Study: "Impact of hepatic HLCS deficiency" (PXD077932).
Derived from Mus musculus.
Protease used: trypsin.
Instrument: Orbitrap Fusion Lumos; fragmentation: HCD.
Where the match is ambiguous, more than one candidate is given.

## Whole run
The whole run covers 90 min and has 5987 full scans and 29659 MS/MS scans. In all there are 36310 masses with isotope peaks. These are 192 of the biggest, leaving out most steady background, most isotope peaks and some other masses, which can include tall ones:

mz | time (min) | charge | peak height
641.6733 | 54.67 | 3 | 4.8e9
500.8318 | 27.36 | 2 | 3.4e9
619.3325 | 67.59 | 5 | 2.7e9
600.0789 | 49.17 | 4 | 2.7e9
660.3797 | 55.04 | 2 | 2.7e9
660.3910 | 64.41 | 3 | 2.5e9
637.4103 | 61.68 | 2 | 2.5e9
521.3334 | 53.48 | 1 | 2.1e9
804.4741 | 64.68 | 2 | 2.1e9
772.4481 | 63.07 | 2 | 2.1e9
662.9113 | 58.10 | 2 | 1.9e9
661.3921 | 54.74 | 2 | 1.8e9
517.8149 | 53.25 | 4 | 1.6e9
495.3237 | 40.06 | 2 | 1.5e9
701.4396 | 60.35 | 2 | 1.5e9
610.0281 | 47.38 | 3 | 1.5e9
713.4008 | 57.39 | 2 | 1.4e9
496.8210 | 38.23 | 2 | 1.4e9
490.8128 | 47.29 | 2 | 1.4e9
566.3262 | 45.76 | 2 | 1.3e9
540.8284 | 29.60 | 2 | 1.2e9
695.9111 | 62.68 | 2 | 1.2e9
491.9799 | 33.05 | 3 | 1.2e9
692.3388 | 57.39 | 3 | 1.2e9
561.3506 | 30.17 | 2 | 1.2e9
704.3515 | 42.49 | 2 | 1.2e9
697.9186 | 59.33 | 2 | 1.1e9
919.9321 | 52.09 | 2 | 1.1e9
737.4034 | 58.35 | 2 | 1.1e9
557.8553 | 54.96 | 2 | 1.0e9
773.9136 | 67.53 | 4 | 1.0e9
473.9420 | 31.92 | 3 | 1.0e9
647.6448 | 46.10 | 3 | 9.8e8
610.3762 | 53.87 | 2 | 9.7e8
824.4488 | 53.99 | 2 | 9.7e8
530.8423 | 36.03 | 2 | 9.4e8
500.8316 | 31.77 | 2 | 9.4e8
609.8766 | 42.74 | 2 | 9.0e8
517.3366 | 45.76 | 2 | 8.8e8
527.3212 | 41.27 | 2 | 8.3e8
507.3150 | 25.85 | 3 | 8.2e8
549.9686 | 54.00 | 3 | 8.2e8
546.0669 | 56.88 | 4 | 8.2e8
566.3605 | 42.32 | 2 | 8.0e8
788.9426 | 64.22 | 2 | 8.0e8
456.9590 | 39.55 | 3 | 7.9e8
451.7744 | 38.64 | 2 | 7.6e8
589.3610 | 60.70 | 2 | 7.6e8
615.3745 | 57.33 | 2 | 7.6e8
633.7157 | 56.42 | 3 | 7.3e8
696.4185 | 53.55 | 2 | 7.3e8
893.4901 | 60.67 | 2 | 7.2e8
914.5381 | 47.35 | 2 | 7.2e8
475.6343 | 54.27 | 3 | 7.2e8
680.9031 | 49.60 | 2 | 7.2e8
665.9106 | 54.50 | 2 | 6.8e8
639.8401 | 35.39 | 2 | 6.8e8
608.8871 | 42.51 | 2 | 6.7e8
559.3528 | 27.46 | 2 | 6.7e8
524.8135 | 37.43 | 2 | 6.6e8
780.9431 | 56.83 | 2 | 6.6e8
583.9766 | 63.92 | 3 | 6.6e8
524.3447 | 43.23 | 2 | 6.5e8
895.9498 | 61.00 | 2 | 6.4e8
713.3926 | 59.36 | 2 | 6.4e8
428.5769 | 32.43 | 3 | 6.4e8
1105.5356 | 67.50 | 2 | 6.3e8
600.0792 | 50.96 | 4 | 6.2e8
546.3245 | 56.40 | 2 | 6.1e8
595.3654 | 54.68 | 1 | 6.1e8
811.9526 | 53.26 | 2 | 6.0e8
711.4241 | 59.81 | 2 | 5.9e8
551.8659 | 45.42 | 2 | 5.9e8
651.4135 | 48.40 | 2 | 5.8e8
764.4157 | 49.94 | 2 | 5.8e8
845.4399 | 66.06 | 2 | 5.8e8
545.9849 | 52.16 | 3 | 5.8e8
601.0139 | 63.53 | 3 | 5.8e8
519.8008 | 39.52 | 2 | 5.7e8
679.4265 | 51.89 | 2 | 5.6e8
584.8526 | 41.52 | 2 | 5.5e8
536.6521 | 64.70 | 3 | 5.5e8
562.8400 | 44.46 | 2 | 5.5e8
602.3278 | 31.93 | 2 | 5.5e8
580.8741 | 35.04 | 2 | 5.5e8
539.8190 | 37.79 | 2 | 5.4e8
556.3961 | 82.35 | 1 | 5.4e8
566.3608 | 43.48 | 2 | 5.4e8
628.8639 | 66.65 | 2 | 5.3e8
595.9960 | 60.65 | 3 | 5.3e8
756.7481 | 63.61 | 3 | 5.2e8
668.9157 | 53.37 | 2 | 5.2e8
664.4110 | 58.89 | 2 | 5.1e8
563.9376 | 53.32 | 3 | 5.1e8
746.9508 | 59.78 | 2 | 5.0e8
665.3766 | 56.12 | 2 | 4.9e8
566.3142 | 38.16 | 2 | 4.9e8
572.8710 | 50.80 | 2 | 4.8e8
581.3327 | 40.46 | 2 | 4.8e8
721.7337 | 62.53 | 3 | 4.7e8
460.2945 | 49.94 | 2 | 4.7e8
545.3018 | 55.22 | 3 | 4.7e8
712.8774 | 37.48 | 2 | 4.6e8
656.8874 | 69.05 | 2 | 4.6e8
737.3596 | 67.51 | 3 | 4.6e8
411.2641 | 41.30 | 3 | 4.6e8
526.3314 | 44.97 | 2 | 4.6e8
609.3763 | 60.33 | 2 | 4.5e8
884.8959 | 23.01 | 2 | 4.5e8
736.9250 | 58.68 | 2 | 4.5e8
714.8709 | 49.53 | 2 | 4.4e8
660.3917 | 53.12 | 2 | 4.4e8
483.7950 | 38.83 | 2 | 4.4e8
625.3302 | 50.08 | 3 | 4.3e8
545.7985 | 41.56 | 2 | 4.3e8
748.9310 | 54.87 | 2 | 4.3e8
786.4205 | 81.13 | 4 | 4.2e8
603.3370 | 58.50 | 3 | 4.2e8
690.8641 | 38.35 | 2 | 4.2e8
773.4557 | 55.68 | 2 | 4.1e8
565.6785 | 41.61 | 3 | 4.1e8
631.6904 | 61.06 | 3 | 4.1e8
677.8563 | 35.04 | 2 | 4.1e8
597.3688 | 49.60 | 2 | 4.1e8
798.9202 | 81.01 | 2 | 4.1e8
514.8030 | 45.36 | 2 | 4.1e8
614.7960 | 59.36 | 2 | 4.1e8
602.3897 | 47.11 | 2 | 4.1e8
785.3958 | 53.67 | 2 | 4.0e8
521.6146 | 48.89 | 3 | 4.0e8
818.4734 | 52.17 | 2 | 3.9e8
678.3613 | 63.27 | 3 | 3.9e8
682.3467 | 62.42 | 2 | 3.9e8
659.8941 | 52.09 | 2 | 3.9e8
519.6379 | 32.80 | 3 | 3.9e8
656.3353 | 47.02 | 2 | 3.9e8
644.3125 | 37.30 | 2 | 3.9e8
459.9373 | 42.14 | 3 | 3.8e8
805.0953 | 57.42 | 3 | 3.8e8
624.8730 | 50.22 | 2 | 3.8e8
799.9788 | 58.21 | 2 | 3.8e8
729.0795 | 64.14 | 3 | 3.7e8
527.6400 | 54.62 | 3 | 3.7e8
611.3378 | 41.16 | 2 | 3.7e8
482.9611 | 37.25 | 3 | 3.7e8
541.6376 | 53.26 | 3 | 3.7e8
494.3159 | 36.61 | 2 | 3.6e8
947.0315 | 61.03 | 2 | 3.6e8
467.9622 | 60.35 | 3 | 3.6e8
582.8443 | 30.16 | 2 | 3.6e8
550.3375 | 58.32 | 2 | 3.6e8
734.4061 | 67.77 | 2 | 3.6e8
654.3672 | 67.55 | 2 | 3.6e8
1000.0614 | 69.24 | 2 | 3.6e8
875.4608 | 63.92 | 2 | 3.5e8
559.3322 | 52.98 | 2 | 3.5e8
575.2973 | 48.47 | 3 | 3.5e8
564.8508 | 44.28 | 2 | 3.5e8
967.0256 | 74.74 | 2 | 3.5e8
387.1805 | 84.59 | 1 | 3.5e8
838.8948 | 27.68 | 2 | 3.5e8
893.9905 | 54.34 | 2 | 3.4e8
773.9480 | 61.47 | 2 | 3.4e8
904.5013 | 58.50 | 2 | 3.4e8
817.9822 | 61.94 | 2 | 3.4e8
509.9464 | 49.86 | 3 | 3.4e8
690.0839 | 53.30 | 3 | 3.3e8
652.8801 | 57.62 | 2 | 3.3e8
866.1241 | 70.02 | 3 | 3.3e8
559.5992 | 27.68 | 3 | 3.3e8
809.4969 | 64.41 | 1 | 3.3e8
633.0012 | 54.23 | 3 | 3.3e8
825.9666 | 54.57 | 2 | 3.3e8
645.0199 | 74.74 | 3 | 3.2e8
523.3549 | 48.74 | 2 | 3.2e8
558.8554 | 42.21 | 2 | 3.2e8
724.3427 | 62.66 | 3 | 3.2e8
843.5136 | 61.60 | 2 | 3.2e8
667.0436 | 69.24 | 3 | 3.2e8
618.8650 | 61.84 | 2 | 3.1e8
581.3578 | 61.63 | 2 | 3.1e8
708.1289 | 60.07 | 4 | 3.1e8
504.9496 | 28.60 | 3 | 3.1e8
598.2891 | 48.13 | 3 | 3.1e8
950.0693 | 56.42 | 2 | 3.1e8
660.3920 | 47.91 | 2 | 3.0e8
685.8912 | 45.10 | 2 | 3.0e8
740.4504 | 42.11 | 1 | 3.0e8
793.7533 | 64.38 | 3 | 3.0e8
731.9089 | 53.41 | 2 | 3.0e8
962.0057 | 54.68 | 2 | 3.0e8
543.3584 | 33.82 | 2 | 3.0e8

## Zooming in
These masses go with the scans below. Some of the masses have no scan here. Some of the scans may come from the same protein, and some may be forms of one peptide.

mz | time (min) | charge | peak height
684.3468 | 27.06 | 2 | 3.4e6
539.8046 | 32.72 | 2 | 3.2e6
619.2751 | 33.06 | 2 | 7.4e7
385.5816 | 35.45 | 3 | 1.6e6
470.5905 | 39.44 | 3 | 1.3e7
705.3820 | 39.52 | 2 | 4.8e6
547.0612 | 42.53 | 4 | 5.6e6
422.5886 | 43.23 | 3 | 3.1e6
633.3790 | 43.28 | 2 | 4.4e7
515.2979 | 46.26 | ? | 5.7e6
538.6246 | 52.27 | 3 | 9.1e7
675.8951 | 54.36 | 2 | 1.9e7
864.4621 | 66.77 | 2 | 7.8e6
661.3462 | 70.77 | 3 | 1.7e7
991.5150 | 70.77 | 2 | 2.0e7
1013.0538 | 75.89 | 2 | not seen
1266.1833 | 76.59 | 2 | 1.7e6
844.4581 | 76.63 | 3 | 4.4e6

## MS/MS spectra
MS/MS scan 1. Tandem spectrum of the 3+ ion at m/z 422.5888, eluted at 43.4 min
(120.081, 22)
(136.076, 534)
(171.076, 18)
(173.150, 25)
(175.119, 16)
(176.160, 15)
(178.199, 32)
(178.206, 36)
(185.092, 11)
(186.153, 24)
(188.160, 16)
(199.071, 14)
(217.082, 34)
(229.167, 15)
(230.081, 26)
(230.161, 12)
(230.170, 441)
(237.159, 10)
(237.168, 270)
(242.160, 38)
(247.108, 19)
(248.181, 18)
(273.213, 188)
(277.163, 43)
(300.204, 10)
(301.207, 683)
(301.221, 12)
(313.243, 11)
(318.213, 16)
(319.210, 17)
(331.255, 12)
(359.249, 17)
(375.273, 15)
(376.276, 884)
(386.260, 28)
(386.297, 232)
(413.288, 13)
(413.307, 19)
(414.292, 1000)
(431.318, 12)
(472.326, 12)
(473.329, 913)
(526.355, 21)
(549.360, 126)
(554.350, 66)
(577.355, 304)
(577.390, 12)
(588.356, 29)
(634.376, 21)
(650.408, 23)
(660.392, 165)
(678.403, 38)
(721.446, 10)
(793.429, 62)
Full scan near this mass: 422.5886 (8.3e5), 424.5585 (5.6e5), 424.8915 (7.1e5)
Match: [TMT6plex]-ALYTDPK[TMT6plex], very high, 99%
From: Retinoid-inducible serine carboxypeptidase (Scpep1, Q920A5)
Assignments: 414.292 (b2) | 473.329 (y2) | 376.276 (y1) | 301.207 (b1) | 136.076 (imm(Y)) | 230.170 (tag ion) | 577.355 (b3) | 237.168 (y2 2+) | 386.297 (a2) | 273.213 (a1) | 660.392 (b4-H2O) | 549.360 (a3) | 793.429 (b5) | 678.403 (b4) | 217.082 (int TD) | 588.356 (y3) | 650.408 (a4) | 359.249 (y1-NH3) | 199.071 (int TD-H2O)

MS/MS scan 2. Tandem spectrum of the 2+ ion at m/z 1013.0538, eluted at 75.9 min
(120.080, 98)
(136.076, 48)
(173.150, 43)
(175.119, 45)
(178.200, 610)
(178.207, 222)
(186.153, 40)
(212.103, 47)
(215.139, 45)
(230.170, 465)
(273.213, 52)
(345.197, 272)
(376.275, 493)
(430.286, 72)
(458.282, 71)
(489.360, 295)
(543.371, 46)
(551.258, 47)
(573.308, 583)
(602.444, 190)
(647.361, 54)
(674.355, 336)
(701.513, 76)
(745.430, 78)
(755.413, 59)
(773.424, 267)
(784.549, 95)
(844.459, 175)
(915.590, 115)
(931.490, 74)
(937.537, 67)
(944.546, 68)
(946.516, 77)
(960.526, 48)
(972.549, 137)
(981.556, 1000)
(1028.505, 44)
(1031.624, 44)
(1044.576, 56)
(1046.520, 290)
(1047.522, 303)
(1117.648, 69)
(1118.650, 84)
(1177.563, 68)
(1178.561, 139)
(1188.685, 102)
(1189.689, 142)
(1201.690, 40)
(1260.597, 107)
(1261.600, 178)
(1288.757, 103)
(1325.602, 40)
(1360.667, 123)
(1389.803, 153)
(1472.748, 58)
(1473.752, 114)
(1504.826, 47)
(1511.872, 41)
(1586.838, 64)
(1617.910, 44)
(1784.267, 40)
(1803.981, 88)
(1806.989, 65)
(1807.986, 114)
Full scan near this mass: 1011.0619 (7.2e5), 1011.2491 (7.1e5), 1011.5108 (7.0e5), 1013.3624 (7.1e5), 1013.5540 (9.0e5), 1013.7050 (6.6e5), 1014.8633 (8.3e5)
Match: [TMT6plex]-DLDTVASDMM[Oxidation]VLLK[TMT6plex], high, 90%; else [TMT6plex]-DLDTVASDM[Oxidation]MVLLK[TMT6plex], very low, 5%
From: Retinoid-inducible serine carboxypeptidase (Scpep1, Q920A5)
Assignments for the first candidate: 573.308 (b3) | 376.275 (y1) | 230.170 (tag ion) | 674.355 (b4) | 1047.522 (b8 isotope) | 489.360 (y2) | 1046.520 (b8) | 345.197 (b1) | 773.424 (b5) | 602.444 (y3) | 844.459 (b6) | 1189.689 (y9-CH4SO isotope) | 915.590 (y6-CH4SO) | 1260.597 (b10-CH4SO) | 1188.685 (y9-CH4SO) | 784.549 (y5-CH4SO) | 1118.650 (y8-CH4SO isotope) | 745.430 (a5) | 701.513 (y4) | 931.490 (b7) | 430.286 (a2) | 458.282 (b2) | 1117.648 (y8-CH4SO) | 1177.563 (b9) | 755.413 (b5-H2O) | 1472.748 (b12-CH4SO) | 1028.505 (b8-H2O)

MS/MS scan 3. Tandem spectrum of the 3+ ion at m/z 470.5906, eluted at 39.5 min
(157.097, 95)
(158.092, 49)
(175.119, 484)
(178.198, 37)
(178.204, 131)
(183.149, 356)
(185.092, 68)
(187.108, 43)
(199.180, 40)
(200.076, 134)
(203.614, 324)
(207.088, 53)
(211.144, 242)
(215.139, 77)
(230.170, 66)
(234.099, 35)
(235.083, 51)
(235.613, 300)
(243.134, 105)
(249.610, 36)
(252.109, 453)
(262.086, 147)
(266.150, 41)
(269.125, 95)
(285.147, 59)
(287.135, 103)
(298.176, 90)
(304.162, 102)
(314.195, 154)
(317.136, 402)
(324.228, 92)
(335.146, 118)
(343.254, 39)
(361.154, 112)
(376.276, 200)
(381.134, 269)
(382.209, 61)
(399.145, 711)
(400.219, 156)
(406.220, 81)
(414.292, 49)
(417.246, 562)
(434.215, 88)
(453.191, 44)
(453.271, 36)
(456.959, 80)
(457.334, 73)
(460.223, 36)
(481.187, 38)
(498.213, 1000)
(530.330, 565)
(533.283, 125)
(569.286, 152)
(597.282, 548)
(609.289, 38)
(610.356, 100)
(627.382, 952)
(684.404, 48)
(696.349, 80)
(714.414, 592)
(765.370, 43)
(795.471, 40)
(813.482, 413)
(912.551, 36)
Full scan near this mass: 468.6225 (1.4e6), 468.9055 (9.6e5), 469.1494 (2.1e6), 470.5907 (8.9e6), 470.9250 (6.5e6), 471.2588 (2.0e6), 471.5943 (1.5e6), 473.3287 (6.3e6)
Match: HNM[Oxidation]VVVSPILER, very high, 99%
From: Beta-ureidopropionase (Upb1, Q8VC97)
Assignments: 498.213 (b4) | 627.382 (y5) | 399.145 (b3) | 714.414 (y6) | 530.330 (y4) | 417.246 (y3) | 597.282 (b5) | 175.119 (y1) | 252.109 (b2) | 813.482 (y7) | 183.149 (int PI-CO) | 381.134 (b3-H2O) | 211.144 (int PI) | 400.219 (y3-NH3) | 314.195 (y5 2+) | 569.286 (a5) | 262.086 (int NM[Oxidation]) | 200.076 (b3 2+) | 533.283 (b5-CH4SO) | 335.146 (b3-CH4SO) | 361.154 (int NM[Oxidation]V) | 243.134 (int LE) | 287.135 (y2-NH3) | 304.162 (y2) | 610.356 (y5-NH3) | 157.097 (int SP-CO) | 324.228 (int PIL) | 298.176 (int SPI) | 434.215 (b4-CH4SO) | 696.349 (b6) | 215.139 (int LE-CO) | 185.092 (int SP) | 235.083 (b2-NH3) | 158.092 (y1-NH3) | 187.108 (int VS) | 765.370 (b7-H2O) | 795.471 (y7-H2O) | 481.187 (b4-NH3) | 249.610 (b4 2+) | 460.223 (int NM[Oxidation]VV) | 912.551 (y8) | 453.271 (int PILE) | 234.099 (b2-H2O)

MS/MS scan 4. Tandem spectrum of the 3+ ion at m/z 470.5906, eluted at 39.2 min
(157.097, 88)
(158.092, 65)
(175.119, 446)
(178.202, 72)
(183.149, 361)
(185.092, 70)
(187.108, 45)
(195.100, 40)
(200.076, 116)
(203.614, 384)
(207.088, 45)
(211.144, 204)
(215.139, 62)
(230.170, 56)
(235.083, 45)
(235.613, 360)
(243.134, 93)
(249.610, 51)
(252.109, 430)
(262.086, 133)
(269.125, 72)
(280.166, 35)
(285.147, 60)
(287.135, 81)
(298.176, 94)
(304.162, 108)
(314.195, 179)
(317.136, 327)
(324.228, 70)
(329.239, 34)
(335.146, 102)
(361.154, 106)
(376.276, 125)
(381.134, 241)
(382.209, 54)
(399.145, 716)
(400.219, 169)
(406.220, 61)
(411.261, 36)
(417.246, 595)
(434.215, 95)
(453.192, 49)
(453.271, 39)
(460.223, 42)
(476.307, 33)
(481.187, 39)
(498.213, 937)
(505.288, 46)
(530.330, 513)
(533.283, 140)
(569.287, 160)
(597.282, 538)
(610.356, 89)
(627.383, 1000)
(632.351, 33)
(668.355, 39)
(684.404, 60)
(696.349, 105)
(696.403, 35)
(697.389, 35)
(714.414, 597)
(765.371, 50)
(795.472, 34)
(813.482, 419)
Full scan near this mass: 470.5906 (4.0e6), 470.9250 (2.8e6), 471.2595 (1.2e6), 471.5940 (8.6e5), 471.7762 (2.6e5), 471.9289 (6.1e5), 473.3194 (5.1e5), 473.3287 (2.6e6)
Same precursor as scan 3 and at about the same time. The peaks in common include scan 3's y1, y2, y3, y4, y5, y5 2+, y6 and y7.
Match: HNM[Oxidation]VVVSPILER, very high, 99%
From: Beta-ureidopropionase (Upb1, Q8VC97)
Assignments: 627.383 (y5) | 498.213 (b4) | 399.145 (b3) | 714.414 (y6) | 417.246 (y3) | 597.282 (b5) | 530.330 (y4) | 175.119 (y1) | 252.109 (b2) | 813.482 (y7) | 183.149 (int PI-CO) | 381.134 (b3-H2O) | 211.144 (int PI) | 314.195 (y5 2+) | 400.219 (y3-NH3) | 569.287 (a5) | 533.283 (b5-CH4SO) | 262.086 (int NM[Oxidation]) | 200.076 (b3 2+) | 304.162 (y2) | 361.154 (int NM[Oxidation]V) | 696.349 (b6) | 335.146 (b3-CH4SO) | 434.215 (b4-CH4SO) | 298.176 (int SPI) | 243.134 (int LE) | 610.356 (y5-NH3) | 157.097 (int SP-CO) | 287.135 (y2-NH3) | 185.092 (int SP) | 324.228 (int PIL) | 158.092 (y1-NH3) | 215.139 (int LE-CO) | 249.610 (b4 2+) | 765.371 (b7-H2O) | 187.108 (int VS) | 235.083 (b2-NH3) | 460.223 (int NM[Oxidation]VV) | 668.355 (a6) | 481.187 (b4-NH3) | 453.271 (int PILE) | 411.261 (int SPIL) | 697.389 (y6-NH3) | 280.166 (int SPI-H2O) | 696.403 (y6-H2O) | 795.472 (y7-H2O) | 632.351 (b6-CH4SO)

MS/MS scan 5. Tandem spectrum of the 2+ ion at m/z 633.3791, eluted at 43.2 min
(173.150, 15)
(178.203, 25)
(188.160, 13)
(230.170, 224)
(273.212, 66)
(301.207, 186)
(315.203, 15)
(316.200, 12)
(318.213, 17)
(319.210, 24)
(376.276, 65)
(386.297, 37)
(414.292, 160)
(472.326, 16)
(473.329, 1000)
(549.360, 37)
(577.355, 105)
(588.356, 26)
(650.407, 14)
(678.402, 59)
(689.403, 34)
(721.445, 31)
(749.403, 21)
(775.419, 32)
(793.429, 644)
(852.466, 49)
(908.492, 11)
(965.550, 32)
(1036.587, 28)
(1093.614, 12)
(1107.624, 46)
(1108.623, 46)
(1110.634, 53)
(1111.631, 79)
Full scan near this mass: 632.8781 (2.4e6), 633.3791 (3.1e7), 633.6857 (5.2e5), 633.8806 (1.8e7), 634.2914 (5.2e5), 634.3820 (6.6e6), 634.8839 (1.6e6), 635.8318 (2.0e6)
Same neutral mass as scan 1, in a different charge state and at about the same time. Recurring here: scan 1's b1, b2, b3, b4, b5, y1, y2 and y3.
Match: [TMT6plex]-ALYTDPK[TMT6plex], very high, 99%
From: Retinoid-inducible serine carboxypeptidase (Scpep1, Q920A5)
Assignments: 473.329 (y2) | 793.429 (b5) | 230.170 (tag ion) | 301.207 (b1) | 414.292 (b2) | 577.355 (b3) | 273.212 (a1) | 376.276 (y1) | 678.402 (b4) | 852.466 (y5) | 549.360 (a3) | 386.297 (a2) | 689.403 (y4) | 965.550 (y6) | 775.419 (b5-H2O) | 588.356 (y3) | 650.407 (a4)

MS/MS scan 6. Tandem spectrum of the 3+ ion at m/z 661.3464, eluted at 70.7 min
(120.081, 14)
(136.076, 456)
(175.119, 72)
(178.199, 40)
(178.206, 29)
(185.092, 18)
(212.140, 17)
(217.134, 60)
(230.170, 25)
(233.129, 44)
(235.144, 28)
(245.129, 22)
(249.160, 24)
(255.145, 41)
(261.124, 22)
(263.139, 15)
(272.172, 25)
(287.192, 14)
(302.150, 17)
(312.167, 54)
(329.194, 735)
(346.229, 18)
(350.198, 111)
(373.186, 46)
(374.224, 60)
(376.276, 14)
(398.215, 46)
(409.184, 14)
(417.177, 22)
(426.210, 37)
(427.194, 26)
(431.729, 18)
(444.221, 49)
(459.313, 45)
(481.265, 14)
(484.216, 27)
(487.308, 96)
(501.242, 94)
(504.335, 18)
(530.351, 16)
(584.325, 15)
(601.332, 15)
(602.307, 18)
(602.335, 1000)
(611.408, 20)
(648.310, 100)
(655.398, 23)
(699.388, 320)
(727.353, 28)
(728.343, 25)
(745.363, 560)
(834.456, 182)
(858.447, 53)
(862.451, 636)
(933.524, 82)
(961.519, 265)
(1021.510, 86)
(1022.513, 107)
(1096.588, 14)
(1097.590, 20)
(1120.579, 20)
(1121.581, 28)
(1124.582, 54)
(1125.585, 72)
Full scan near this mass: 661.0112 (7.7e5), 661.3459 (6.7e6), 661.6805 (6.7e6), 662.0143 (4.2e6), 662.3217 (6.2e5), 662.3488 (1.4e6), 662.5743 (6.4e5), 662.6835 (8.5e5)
Match: [TMT6plex]-GSIDPYVYLPFGN[Deamidated]GPR, very high, 99%
From: Cytochrome P450 3A11 (Cyp3a11, Q64459) (or a close relative)
Assignments: 602.335 (b4) | 329.194 (y3) | 862.451 (b6) | 745.363 (y7) | 136.076 (imm(Y)) | 699.388 (b5) | 961.519 (b7) | 834.456 (a6) | 1022.513 (y9 isotope) | 648.310 (y6) | 487.308 (b3) | 501.242 (y5) | 1021.510 (y9) | 933.524 (a7) | 175.119 (y1) | 1125.585 (b8 isotope) | 374.224 (b2) | 217.134 (int PF-CO) | 1124.582 (b8) | 312.167 (y3-NH3) | 858.447 (y8) | 444.221 (y4) | 373.186 (y7 2+) | 459.313 (a3) | 233.129 (int PY-CO) | 255.145 (y2-NH3) | 426.210 (y4-H2O) | 235.144 (int YV-CO) | 484.216 (y5-NH3) | 427.194 (y4-NH3) | 230.170 (tag ion) | 272.172 (y2) | 728.343 (y7-NH3) | 261.124 (int PY) | 245.129 (int PF) | 417.177 (int PFGN[Deamidated]) | 1120.579 (y10) | 346.229 (a2) | 302.150 (int PFG) | 584.325 (b4-H2O) | 263.139 (int YV) | 287.192 (b1) | 1096.588 (a8) | 120.081 (imm(F))

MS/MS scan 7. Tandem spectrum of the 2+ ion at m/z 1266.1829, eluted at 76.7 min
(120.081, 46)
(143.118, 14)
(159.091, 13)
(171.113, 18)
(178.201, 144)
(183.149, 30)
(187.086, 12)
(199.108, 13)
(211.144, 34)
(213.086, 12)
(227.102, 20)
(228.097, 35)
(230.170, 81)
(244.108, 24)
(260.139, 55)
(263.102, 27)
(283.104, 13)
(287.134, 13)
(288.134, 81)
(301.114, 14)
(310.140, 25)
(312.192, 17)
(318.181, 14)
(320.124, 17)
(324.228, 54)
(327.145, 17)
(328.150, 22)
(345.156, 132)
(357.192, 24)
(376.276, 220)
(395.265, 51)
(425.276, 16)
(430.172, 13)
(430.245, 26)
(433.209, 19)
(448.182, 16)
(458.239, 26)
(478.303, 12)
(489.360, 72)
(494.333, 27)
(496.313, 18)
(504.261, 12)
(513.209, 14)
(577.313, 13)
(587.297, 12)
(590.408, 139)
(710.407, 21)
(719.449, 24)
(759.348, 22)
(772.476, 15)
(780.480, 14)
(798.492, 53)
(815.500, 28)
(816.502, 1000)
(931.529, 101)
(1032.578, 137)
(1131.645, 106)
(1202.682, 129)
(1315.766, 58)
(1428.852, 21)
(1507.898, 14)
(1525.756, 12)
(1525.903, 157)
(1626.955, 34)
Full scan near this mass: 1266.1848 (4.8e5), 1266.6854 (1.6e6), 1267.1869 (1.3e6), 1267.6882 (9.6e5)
Match: TWGLFDGQTPLLAVTDPETIK[TMT6plex], very high, 99%
From: Cytochrome P450 3A11 (Cyp3a11, Q64459)
Assignments: 816.502 (y5) | 376.276 (y1) | 1525.903 (y12) | 590.408 (y3) | 1032.578 (y7) | 345.156 (b3) | 1202.682 (y9) | 1131.645 (y8) | 931.529 (y6) | 288.134 (b2) | 230.170 (tag ion) | 489.360 (y2) | 1315.766 (y10) | 260.139 (a2) | 324.228 (int PLL) | 798.492 (y5-H2O) | 395.265 (int PLLA) | 120.081 (imm(F)) | 211.144 (int PL) | 1626.955 (y13) | 183.149 (int PL-CO) | 263.102 (int FD) | 494.333 (int PLLAV) | 458.239 (b4) | 430.245 (a4) | 310.140 (int PET-H2O) | 244.108 (int WG) | 719.449 (y4) | 357.192 (int WGL) | 328.150 (int PET) | 759.348 (b7-H2O) | 1428.852 (y11) | 227.102 (int PE) | 433.209 (int GLFD) | 171.113 (int GL) | 327.145 (b3-H2O) | 320.124 (int FDG) | 312.192 (int TPL) | 425.276 (int TPLL) | 448.182 (int FDGQ) | 1507.898 (y12-H2O) | 301.114 (int DGQ) | 318.181 (int GLF) | 143.118 (int GL-CO) | 287.134 (int GQT) | 199.108 (int TP) | 159.091 (imm(W)) | 213.086 (int DP) | 587.297 (b5-H2O) | 504.261 (int WGLF)

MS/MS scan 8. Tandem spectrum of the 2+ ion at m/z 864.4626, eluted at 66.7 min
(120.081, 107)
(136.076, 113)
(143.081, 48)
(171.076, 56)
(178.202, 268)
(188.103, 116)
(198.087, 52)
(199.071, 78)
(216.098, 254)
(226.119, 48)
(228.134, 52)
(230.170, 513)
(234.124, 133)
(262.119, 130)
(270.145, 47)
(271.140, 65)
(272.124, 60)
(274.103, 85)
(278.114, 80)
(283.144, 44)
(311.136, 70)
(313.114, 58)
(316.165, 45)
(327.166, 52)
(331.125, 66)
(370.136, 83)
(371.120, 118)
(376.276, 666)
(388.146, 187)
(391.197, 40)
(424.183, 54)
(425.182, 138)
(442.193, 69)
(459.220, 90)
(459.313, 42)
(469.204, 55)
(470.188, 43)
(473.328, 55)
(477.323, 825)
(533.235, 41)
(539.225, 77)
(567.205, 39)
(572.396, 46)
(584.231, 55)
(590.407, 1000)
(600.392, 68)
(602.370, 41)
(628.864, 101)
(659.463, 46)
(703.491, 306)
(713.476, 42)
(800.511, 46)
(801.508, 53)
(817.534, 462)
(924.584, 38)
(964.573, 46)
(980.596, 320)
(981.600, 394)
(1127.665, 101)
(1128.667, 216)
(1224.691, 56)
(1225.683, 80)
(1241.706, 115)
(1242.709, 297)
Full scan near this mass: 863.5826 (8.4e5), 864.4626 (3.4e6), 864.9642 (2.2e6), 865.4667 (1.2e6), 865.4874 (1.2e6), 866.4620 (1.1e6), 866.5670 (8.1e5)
Match: NTDGVNFYNILTK[TMT6plex], very high, 99%
From: Retinoid-inducible serine carboxypeptidase (Scpep1, Q920A5)
Assignments: 590.407 (y3) | 477.323 (y2) | 376.276 (y1) | 230.170 (tag ion) | 817.534 (y5) | 981.600 (y6 isotope) | 980.596 (y6) | 703.491 (y4) | 216.098 (b2) | 388.146 (b4) | 425.182 (int NFY) | 234.124 (int NF-CO) | 262.119 (int NF) | 371.120 (b4-NH3) | 188.103 (a2) | 1241.706 (y8) | 136.076 (imm(Y)) | 120.081 (imm(F)) | 1127.665 (y7) | 274.103 (int TDG) | 370.136 (b4-H2O) | 278.114 (int YN) | 199.071 (b2-NH3) | 539.225 (int NFYN) | 311.136 (int FY) | 331.125 (b3) | 271.140 (int GVN) | 272.124 (int DGV) | 313.114 (b3-H2O) | 1224.691 (y8-NH3) | 469.204 (b5-H2O) | 584.231 (b6-NH3) | 228.134 (int NI) | 198.087 (b2-H2O) | 800.511 (y5-NH3) | 572.396 (y3-H2O) | 283.144 (int FY-CO) | 470.188 (b5-NH3) | 459.313 (y2-H2O) | 391.197 (int YNI)

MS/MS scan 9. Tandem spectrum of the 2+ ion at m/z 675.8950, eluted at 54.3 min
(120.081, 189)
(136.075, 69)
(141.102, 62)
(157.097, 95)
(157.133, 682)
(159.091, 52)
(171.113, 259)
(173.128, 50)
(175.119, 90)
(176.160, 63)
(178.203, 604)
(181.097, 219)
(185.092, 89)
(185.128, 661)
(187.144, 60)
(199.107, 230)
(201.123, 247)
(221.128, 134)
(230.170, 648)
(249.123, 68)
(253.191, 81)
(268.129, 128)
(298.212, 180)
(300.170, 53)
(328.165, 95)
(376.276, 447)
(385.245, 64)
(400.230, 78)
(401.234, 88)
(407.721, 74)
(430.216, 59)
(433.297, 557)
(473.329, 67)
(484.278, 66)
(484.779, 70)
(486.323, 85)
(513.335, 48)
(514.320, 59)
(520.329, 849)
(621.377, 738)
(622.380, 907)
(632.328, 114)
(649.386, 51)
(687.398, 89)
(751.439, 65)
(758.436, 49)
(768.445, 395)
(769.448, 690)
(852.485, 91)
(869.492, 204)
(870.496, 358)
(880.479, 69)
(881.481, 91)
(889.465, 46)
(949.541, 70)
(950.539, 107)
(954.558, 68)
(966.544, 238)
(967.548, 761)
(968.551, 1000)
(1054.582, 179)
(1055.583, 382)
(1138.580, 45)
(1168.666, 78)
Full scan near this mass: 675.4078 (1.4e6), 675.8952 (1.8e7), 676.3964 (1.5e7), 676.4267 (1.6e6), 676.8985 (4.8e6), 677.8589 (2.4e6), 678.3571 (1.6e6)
Match: ALLSPTFTSGK[TMT6plex], very high, 99%
From: Cytochrome P450 3A11 (Cyp3a11, Q64459) (or a close relative)
Assignments: 520.329 (y3) | 621.377 (y4) | 157.133 (a2) | 185.128 (b2) | 230.170 (tag ion) | 433.297 (y2) | 376.276 (y1) | 768.445 (y5) | 966.544 (y7) | 869.492 (y6) | 120.081 (imm(F)) | 298.212 (b3) | 385.245 (b4)

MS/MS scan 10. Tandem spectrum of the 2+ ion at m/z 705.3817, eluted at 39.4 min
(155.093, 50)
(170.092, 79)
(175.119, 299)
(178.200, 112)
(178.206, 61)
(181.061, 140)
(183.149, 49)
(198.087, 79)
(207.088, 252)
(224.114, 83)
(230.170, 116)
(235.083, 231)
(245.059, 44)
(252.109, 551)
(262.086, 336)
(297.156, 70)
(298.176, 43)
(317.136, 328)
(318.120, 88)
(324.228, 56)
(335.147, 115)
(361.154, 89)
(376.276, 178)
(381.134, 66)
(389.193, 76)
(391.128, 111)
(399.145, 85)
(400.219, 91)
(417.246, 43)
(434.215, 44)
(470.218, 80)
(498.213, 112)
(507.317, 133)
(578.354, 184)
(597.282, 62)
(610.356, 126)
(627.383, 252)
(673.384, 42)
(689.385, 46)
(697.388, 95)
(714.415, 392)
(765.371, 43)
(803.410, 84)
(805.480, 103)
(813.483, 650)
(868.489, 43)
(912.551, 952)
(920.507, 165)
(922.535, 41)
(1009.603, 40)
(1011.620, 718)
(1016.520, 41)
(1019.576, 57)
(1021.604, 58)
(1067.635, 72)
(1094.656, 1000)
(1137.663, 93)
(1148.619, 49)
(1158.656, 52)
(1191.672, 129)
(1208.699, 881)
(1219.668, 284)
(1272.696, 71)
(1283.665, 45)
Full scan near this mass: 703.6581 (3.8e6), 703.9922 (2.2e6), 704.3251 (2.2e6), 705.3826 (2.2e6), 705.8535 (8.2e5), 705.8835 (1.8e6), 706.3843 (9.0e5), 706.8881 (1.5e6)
Same neutral mass as scan 3, in a different charge state and at about the same time. Shared peaks include that scan's b4, b5, y1, y3, y5, y6, y7 and y8.
Match: HNM[Oxidation]VVVSPILER, very high, 99%
From: Beta-ureidopropionase (Upb1, Q8VC97)
Assignments: 1094.656 (y10-CH4SO) | 912.551 (y8) | 1208.699 (y11-CH4SO) | 1011.620 (y9) | 813.483 (y7) | 252.109 (b2) | 714.415 (y6) | 262.086 (int NM[Oxidation]) | 175.119 (y1) | 627.383 (y5) | 235.083 (b2-NH3) | 610.356 (y5-NH3) | 335.147 (b3-CH4SO) | 498.213 (b4) | 697.388 (y6-NH3) | 400.219 (y3-NH3) | 361.154 (int NM[Oxidation]V) | 399.145 (b3) | 224.114 (a2) | 470.218 (a4) | 1272.696 (y11) | 381.134 (b3-H2O) | 597.282 (b5) | 324.228 (int PIL) | 1158.656 (y10) | 434.215 (b4-CH4SO) | 765.371 (b7-H2O) | 298.176 (int SPI) | 417.246 (y3) | 673.384 (precursor-CH4SO 2+)

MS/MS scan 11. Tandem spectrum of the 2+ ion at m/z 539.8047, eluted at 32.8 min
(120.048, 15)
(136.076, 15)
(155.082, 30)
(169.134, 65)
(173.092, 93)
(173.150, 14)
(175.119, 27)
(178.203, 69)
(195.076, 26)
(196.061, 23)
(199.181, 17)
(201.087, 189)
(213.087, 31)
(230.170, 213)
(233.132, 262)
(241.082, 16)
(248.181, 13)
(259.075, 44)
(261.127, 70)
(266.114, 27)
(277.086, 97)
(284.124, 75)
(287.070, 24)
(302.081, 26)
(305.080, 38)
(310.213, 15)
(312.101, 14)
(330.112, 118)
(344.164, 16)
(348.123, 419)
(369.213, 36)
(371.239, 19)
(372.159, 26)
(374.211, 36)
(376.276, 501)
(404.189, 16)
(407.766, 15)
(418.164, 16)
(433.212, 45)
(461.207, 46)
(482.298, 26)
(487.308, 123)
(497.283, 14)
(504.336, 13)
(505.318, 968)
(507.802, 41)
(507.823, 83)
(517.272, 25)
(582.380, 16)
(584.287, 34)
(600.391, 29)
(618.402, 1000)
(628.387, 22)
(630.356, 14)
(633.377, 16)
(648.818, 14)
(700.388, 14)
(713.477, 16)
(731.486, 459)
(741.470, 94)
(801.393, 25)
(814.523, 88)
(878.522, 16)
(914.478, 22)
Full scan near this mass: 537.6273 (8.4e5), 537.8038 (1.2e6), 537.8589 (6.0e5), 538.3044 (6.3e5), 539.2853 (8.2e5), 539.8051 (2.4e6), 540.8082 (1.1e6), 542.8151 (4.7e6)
Match: AEM[Oxidation]IIEK[TMT6plex], very high, 99%
From: Retinoid-inducible serine carboxypeptidase (Scpep1, Q920A5)
Assignments: 618.402 (y3) | 505.318 (y2) | 376.276 (y1) | 731.486 (y4) | 348.123 (b3) | 233.132 (int M[Oxidation]I-CO) | 230.170 (tag ion) | 201.087 (b2) | 487.308 (y2-H2O) | 330.112 (b3-H2O) | 277.086 (int EM[Oxidation]) | 173.092 (a2) | 814.523 (y5-CH4SO) | 284.124 (b3-CH4SO) | 261.127 (int M[Oxidation]I) | 461.207 (b4) | 433.212 (a4) | 259.075 (int EM[Oxidation]-H2O) | 507.802 (precursor-CH4SO 2+) | 374.211 (int M[Oxidation]II) | 600.391 (y3-H2O) | 878.522 (y5) | 713.477 (y4-H2O)

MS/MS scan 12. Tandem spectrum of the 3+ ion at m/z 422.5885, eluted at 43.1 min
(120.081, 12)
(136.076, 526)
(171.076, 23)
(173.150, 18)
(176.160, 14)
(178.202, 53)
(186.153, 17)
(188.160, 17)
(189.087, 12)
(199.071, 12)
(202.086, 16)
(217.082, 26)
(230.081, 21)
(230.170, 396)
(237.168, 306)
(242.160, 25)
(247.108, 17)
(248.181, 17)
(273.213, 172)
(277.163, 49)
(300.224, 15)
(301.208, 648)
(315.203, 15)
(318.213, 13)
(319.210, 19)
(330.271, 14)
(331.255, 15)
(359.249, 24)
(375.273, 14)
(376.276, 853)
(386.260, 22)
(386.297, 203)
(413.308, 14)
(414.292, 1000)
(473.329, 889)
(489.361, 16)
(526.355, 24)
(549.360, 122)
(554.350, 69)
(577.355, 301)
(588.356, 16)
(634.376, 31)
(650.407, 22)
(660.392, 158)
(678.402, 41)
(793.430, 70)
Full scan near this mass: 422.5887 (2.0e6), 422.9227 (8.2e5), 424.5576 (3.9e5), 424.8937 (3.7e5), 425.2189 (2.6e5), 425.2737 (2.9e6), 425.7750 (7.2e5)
The same neutral mass as scan 5, in a different charge state and at about the same time. The peaks in common include that scan's b1, b2, b3, b4, b5, y1, y2 and y3.
Match: [TMT6plex]-ALYTDPK[TMT6plex], very high, 99%
From: Retinoid-inducible serine carboxypeptidase (Scpep1, Q920A5)
Assignments: 414.292 (b2) | 473.329 (y2) | 376.276 (y1) | 301.208 (b1) | 136.076 (imm(Y)) | 230.170 (tag ion) | 237.168 (y2 2+) | 577.355 (b3) | 386.297 (a2) | 273.213 (a1) | 660.392 (b4-H2O) | 549.360 (a3) | 793.430 (b5) | 678.402 (b4) | 217.082 (int TD) | 359.249 (y1-NH3) | 650.407 (a4) | 588.356 (y3) | 199.071 (int TD-H2O) | 189.087 (int TD-CO)

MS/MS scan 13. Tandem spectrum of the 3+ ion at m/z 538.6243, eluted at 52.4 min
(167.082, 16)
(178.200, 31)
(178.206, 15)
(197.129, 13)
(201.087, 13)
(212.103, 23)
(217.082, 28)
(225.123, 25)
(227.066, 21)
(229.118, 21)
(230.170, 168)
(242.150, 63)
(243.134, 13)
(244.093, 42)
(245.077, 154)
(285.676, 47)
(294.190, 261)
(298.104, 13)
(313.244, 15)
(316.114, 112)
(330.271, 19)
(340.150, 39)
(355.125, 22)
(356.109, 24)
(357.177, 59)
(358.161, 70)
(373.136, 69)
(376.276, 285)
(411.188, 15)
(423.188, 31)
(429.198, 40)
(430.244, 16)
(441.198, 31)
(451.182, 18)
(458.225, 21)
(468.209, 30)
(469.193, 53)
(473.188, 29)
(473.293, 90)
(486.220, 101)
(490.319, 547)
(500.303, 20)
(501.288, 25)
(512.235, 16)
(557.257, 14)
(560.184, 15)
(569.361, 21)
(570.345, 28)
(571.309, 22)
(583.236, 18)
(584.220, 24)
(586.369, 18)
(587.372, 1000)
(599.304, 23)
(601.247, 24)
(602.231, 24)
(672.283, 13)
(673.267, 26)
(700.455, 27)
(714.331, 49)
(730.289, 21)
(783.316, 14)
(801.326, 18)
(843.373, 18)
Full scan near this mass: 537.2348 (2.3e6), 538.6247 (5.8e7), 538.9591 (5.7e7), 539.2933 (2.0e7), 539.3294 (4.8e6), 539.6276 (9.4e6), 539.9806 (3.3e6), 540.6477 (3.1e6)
Match: LQDEIDEALPNK[TMT6plex], very high, 99%
From: Cytochrome P450 3A11 (Cyp3a11, Q64459)
Assignments: 587.372 (y3) | 490.319 (y2) | 376.276 (y1) | 294.190 (y3 2+) | 230.170 (tag ion) | 245.077 (int DE) | 316.114 (int DEA) | 486.220 (b4) | 473.293 (y2-NH3) | 358.161 (int DEI) | 373.136 (int QDE) | 242.150 (b2) | 357.177 (b3) | 469.193 (b4-NH3) | 714.331 (b6) | 285.676 (y3-NH3 2+) | 244.093 (int QD) | 429.198 (int IDEA) | 340.150 (b3-NH3) | 468.209 (b4-H2O) | 473.188 (int DEID) | 570.345 (y3-NH3) | 217.082 (int DE-CO) | 700.455 (y4) | 225.123 (b2-NH3) | 212.103 (int PN) | 599.304 (b5) | 571.309 (a5) | 355.125 (int QDE-H2O) | 229.118 (int ID) | 227.066 (int DE-H2O) | 569.361 (y3-H2O) | 458.225 (a4) | 843.373 (b7) | 243.134 (int EI) | 201.087 (int EA) | 298.104 (int DEA-H2O)

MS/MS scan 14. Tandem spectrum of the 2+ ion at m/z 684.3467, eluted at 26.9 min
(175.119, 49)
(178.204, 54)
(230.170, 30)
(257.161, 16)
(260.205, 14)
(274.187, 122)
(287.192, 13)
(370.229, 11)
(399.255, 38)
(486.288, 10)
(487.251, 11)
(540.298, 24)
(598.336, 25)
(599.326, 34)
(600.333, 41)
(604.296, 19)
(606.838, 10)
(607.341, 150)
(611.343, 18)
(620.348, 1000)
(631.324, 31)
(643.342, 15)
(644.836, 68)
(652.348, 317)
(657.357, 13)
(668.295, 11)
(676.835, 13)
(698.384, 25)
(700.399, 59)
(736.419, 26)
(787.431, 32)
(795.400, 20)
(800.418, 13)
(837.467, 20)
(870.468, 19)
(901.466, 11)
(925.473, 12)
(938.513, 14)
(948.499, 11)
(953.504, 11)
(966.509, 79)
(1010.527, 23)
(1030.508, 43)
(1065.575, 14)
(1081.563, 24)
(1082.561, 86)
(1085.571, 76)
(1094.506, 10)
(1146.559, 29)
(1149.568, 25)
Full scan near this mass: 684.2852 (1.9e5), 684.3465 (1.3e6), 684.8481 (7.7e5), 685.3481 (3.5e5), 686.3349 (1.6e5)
Match: [TMT6plex]-GM[Oxidation]M[Oxidation]SPVTEVR, high, 90%
From: Proteasome adapter and scaffold protein ECM29 (Ecpas, Q6PDI5)
Assignments: 652.348 (precursor-CH4SO 2+) | 274.187 (y2) | 700.399 (y6) | 175.119 (y1) | 1030.508 (b8-CH4SO) | 787.431 (y7) | 230.170 (tag ion) | 604.296 (b4-CH4SO) | 870.468 (y8-CH4SO) | 257.161 (y2-NH3) | 287.192 (b1) | 800.418 (b6-CH4SO) | 901.466 (b7-CH4SO) | 487.251 (y4-NH3) | 370.229 (b2-CH4SO) | 668.295 (b4) | 1094.506 (b8)

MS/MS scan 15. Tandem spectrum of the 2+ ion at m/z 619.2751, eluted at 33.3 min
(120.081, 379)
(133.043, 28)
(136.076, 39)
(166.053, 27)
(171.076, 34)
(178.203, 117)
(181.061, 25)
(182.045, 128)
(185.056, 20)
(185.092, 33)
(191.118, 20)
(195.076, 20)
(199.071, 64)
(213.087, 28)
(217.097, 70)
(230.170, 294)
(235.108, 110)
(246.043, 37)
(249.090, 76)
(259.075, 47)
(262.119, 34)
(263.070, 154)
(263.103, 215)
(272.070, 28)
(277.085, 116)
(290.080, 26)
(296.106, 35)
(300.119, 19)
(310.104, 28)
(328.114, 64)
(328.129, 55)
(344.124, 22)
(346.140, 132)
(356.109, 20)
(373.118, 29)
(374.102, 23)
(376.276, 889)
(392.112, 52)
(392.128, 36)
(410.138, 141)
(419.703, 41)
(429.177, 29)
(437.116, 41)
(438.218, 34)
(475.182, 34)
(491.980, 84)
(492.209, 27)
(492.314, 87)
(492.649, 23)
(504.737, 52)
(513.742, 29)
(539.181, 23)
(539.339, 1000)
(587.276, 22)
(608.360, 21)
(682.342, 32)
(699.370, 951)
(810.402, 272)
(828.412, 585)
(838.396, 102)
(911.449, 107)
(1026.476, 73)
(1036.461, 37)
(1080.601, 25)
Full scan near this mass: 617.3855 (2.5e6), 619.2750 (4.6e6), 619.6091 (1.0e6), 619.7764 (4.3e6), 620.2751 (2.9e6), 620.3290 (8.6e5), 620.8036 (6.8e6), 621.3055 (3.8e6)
Match: FDM[Oxidation]EC[Carbamidomethyl]YK[TMT6plex], very high, 98%
From: Cytochrome P450 3A11 (Cyp3a11, Q64459)
Assignments: 539.339 (y2) | 699.370 (y3) | 376.276 (y1) | 828.412 (y4) | 120.081 (imm(F)) | 230.170 (tag ion) | 810.402 (y4-H2O) | 263.103 (b2) | 263.070 (int DM[Oxidation]) | 410.138 (b3) | 346.140 (b3-CH4SO) | 277.085 (int M[Oxidation]E) | 235.108 (a2) | 911.449 (y5-CH4SO) | 249.090 (int M[Oxidation]E-CO) | 1026.476 (y6-CH4SO) | 392.112 (int DM[Oxidation]E) | 259.075 (int M[Oxidation]E-H2O) | 437.116 (int M[Oxidation]EC[Carbamidomethyl]) | 136.076 (imm(Y)) | 392.128 (b3-H2O) | 475.182 (b4-CH4SO) | 682.342 (y3-NH3) | 133.043 (imm(C(cam))) | 272.070 (int EC[Carbamidomethyl]-H2O) | 290.080 (int EC[Carbamidomethyl]) | 374.102 (int DM[Oxidation]E-H2O) | 539.181 (b4) | 587.276 (precursor-CH4SO 2+)

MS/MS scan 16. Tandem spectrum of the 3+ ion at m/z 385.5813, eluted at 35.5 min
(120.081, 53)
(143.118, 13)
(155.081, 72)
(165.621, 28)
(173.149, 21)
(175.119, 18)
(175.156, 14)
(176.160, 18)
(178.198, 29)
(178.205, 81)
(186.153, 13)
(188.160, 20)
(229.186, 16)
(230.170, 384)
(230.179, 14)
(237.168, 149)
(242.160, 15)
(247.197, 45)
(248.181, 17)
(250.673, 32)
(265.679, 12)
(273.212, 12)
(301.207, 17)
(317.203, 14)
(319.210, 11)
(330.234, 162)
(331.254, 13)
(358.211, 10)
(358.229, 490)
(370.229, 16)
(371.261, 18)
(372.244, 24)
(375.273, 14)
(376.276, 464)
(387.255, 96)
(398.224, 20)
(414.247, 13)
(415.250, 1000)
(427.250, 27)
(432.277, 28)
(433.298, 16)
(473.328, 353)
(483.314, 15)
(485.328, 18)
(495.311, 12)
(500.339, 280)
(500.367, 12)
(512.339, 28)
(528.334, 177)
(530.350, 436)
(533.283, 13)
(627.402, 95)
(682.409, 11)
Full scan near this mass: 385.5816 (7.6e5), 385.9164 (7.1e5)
Match: [TMT6plex]-QGIPGPK[TMT6plex], moderate, 80%; else [TMT6plex]-QGLPGPK[TMT6plex], very low, 20%
From: Cytochrome P450 3A11 (Cyp3a11, Q64459) (or a close relative)
Assignments for the first candidate: 415.250 (b2) | 358.229 (b1) | 376.276 (y1) | 530.350 (y3) | 230.170 (tag ion) | 473.328 (y2) | 500.339 (a3) | 528.334 (b3) | 330.234 (a1) | 237.168 (y2 2+) | 387.255 (a2) | 627.402 (y4) | 155.081 (int PG) | 512.339 (y3-H2O) | 398.224 (b2-NH3) | 265.679 (y3 2+) | 682.409 (b5)

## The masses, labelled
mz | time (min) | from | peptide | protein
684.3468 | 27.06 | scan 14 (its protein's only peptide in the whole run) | [TMT6plex]-GM[Oxidation]M[Oxidation]SPVTEVR | Ecpas (rests on one peptide)
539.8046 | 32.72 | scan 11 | AEM[Oxidation]IIEK[TMT6plex] | Scpep1
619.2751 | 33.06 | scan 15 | FDM[Oxidation]EC[Carbamidomethyl]YK[TMT6plex] | Cyp3a11
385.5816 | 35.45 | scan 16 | [TMT6plex]-QGIPGPK[TMT6plex] (I or L uncertain) | Cyp3a11 (or a close relative)
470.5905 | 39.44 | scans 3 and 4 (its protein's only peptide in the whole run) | HNM[Oxidation]VVVSPILER | Upb1 (rests on one peptide)
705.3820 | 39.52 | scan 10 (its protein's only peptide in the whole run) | HNM[Oxidation]VVVSPILER | Upb1 (rests on one peptide)
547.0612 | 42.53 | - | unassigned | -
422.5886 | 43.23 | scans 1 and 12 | [TMT6plex]-ALYTDPK[TMT6plex] | Scpep1
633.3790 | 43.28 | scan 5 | [TMT6plex]-ALYTDPK[TMT6plex] | Scpep1
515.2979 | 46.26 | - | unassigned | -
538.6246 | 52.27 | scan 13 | LQDEIDEALPNK[TMT6plex] | Cyp3a11
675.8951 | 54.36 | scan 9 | ALLSPTFTSGK[TMT6plex] | Cyp3a11 (or a close relative)
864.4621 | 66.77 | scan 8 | NTDGVNFYNILTK[TMT6plex] | Scpep1
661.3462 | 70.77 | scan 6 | [TMT6plex]-GSIDPYVYLPFGN[Deamidated]GPR | Cyp3a11 (or a close relative)
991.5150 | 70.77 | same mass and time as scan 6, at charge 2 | [TMT6plex]-GSIDPYVYLPFGN[Deamidated]GPR | Cyp3a11 (or a close relative)
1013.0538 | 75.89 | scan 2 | [TMT6plex]-DLDTVASDMM[Oxidation]VLLK[TMT6plex] (site uncertain) | Scpep1
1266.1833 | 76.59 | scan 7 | TWGLFDGQTPLLAVTDPETIK[TMT6plex] | Cyp3a11
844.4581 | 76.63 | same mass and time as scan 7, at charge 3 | TWGLFDGQTPLLAVTDPETIK[TMT6plex] | Cyp3a11

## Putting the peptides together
- Scans 1, 2, 5, 8, 11 and 12: 4 peptides of Retinoid-inducible serine carboxypeptidase (Scpep1, Q920A5). These scans cover residues 134-147, 256-275 and 401-407 of its 452 residues.
- Scans 6, 7, 9, 13, 15 and 16: 6 peptides of Cytochrome P450 3A11 (Cyp3a11, Q64459). These scans cover residues 36-42, 60-66, 71-91, 131-141, 332-343 and 426-441 of its 504 residues. 3 of the peptides could also come from a close relative.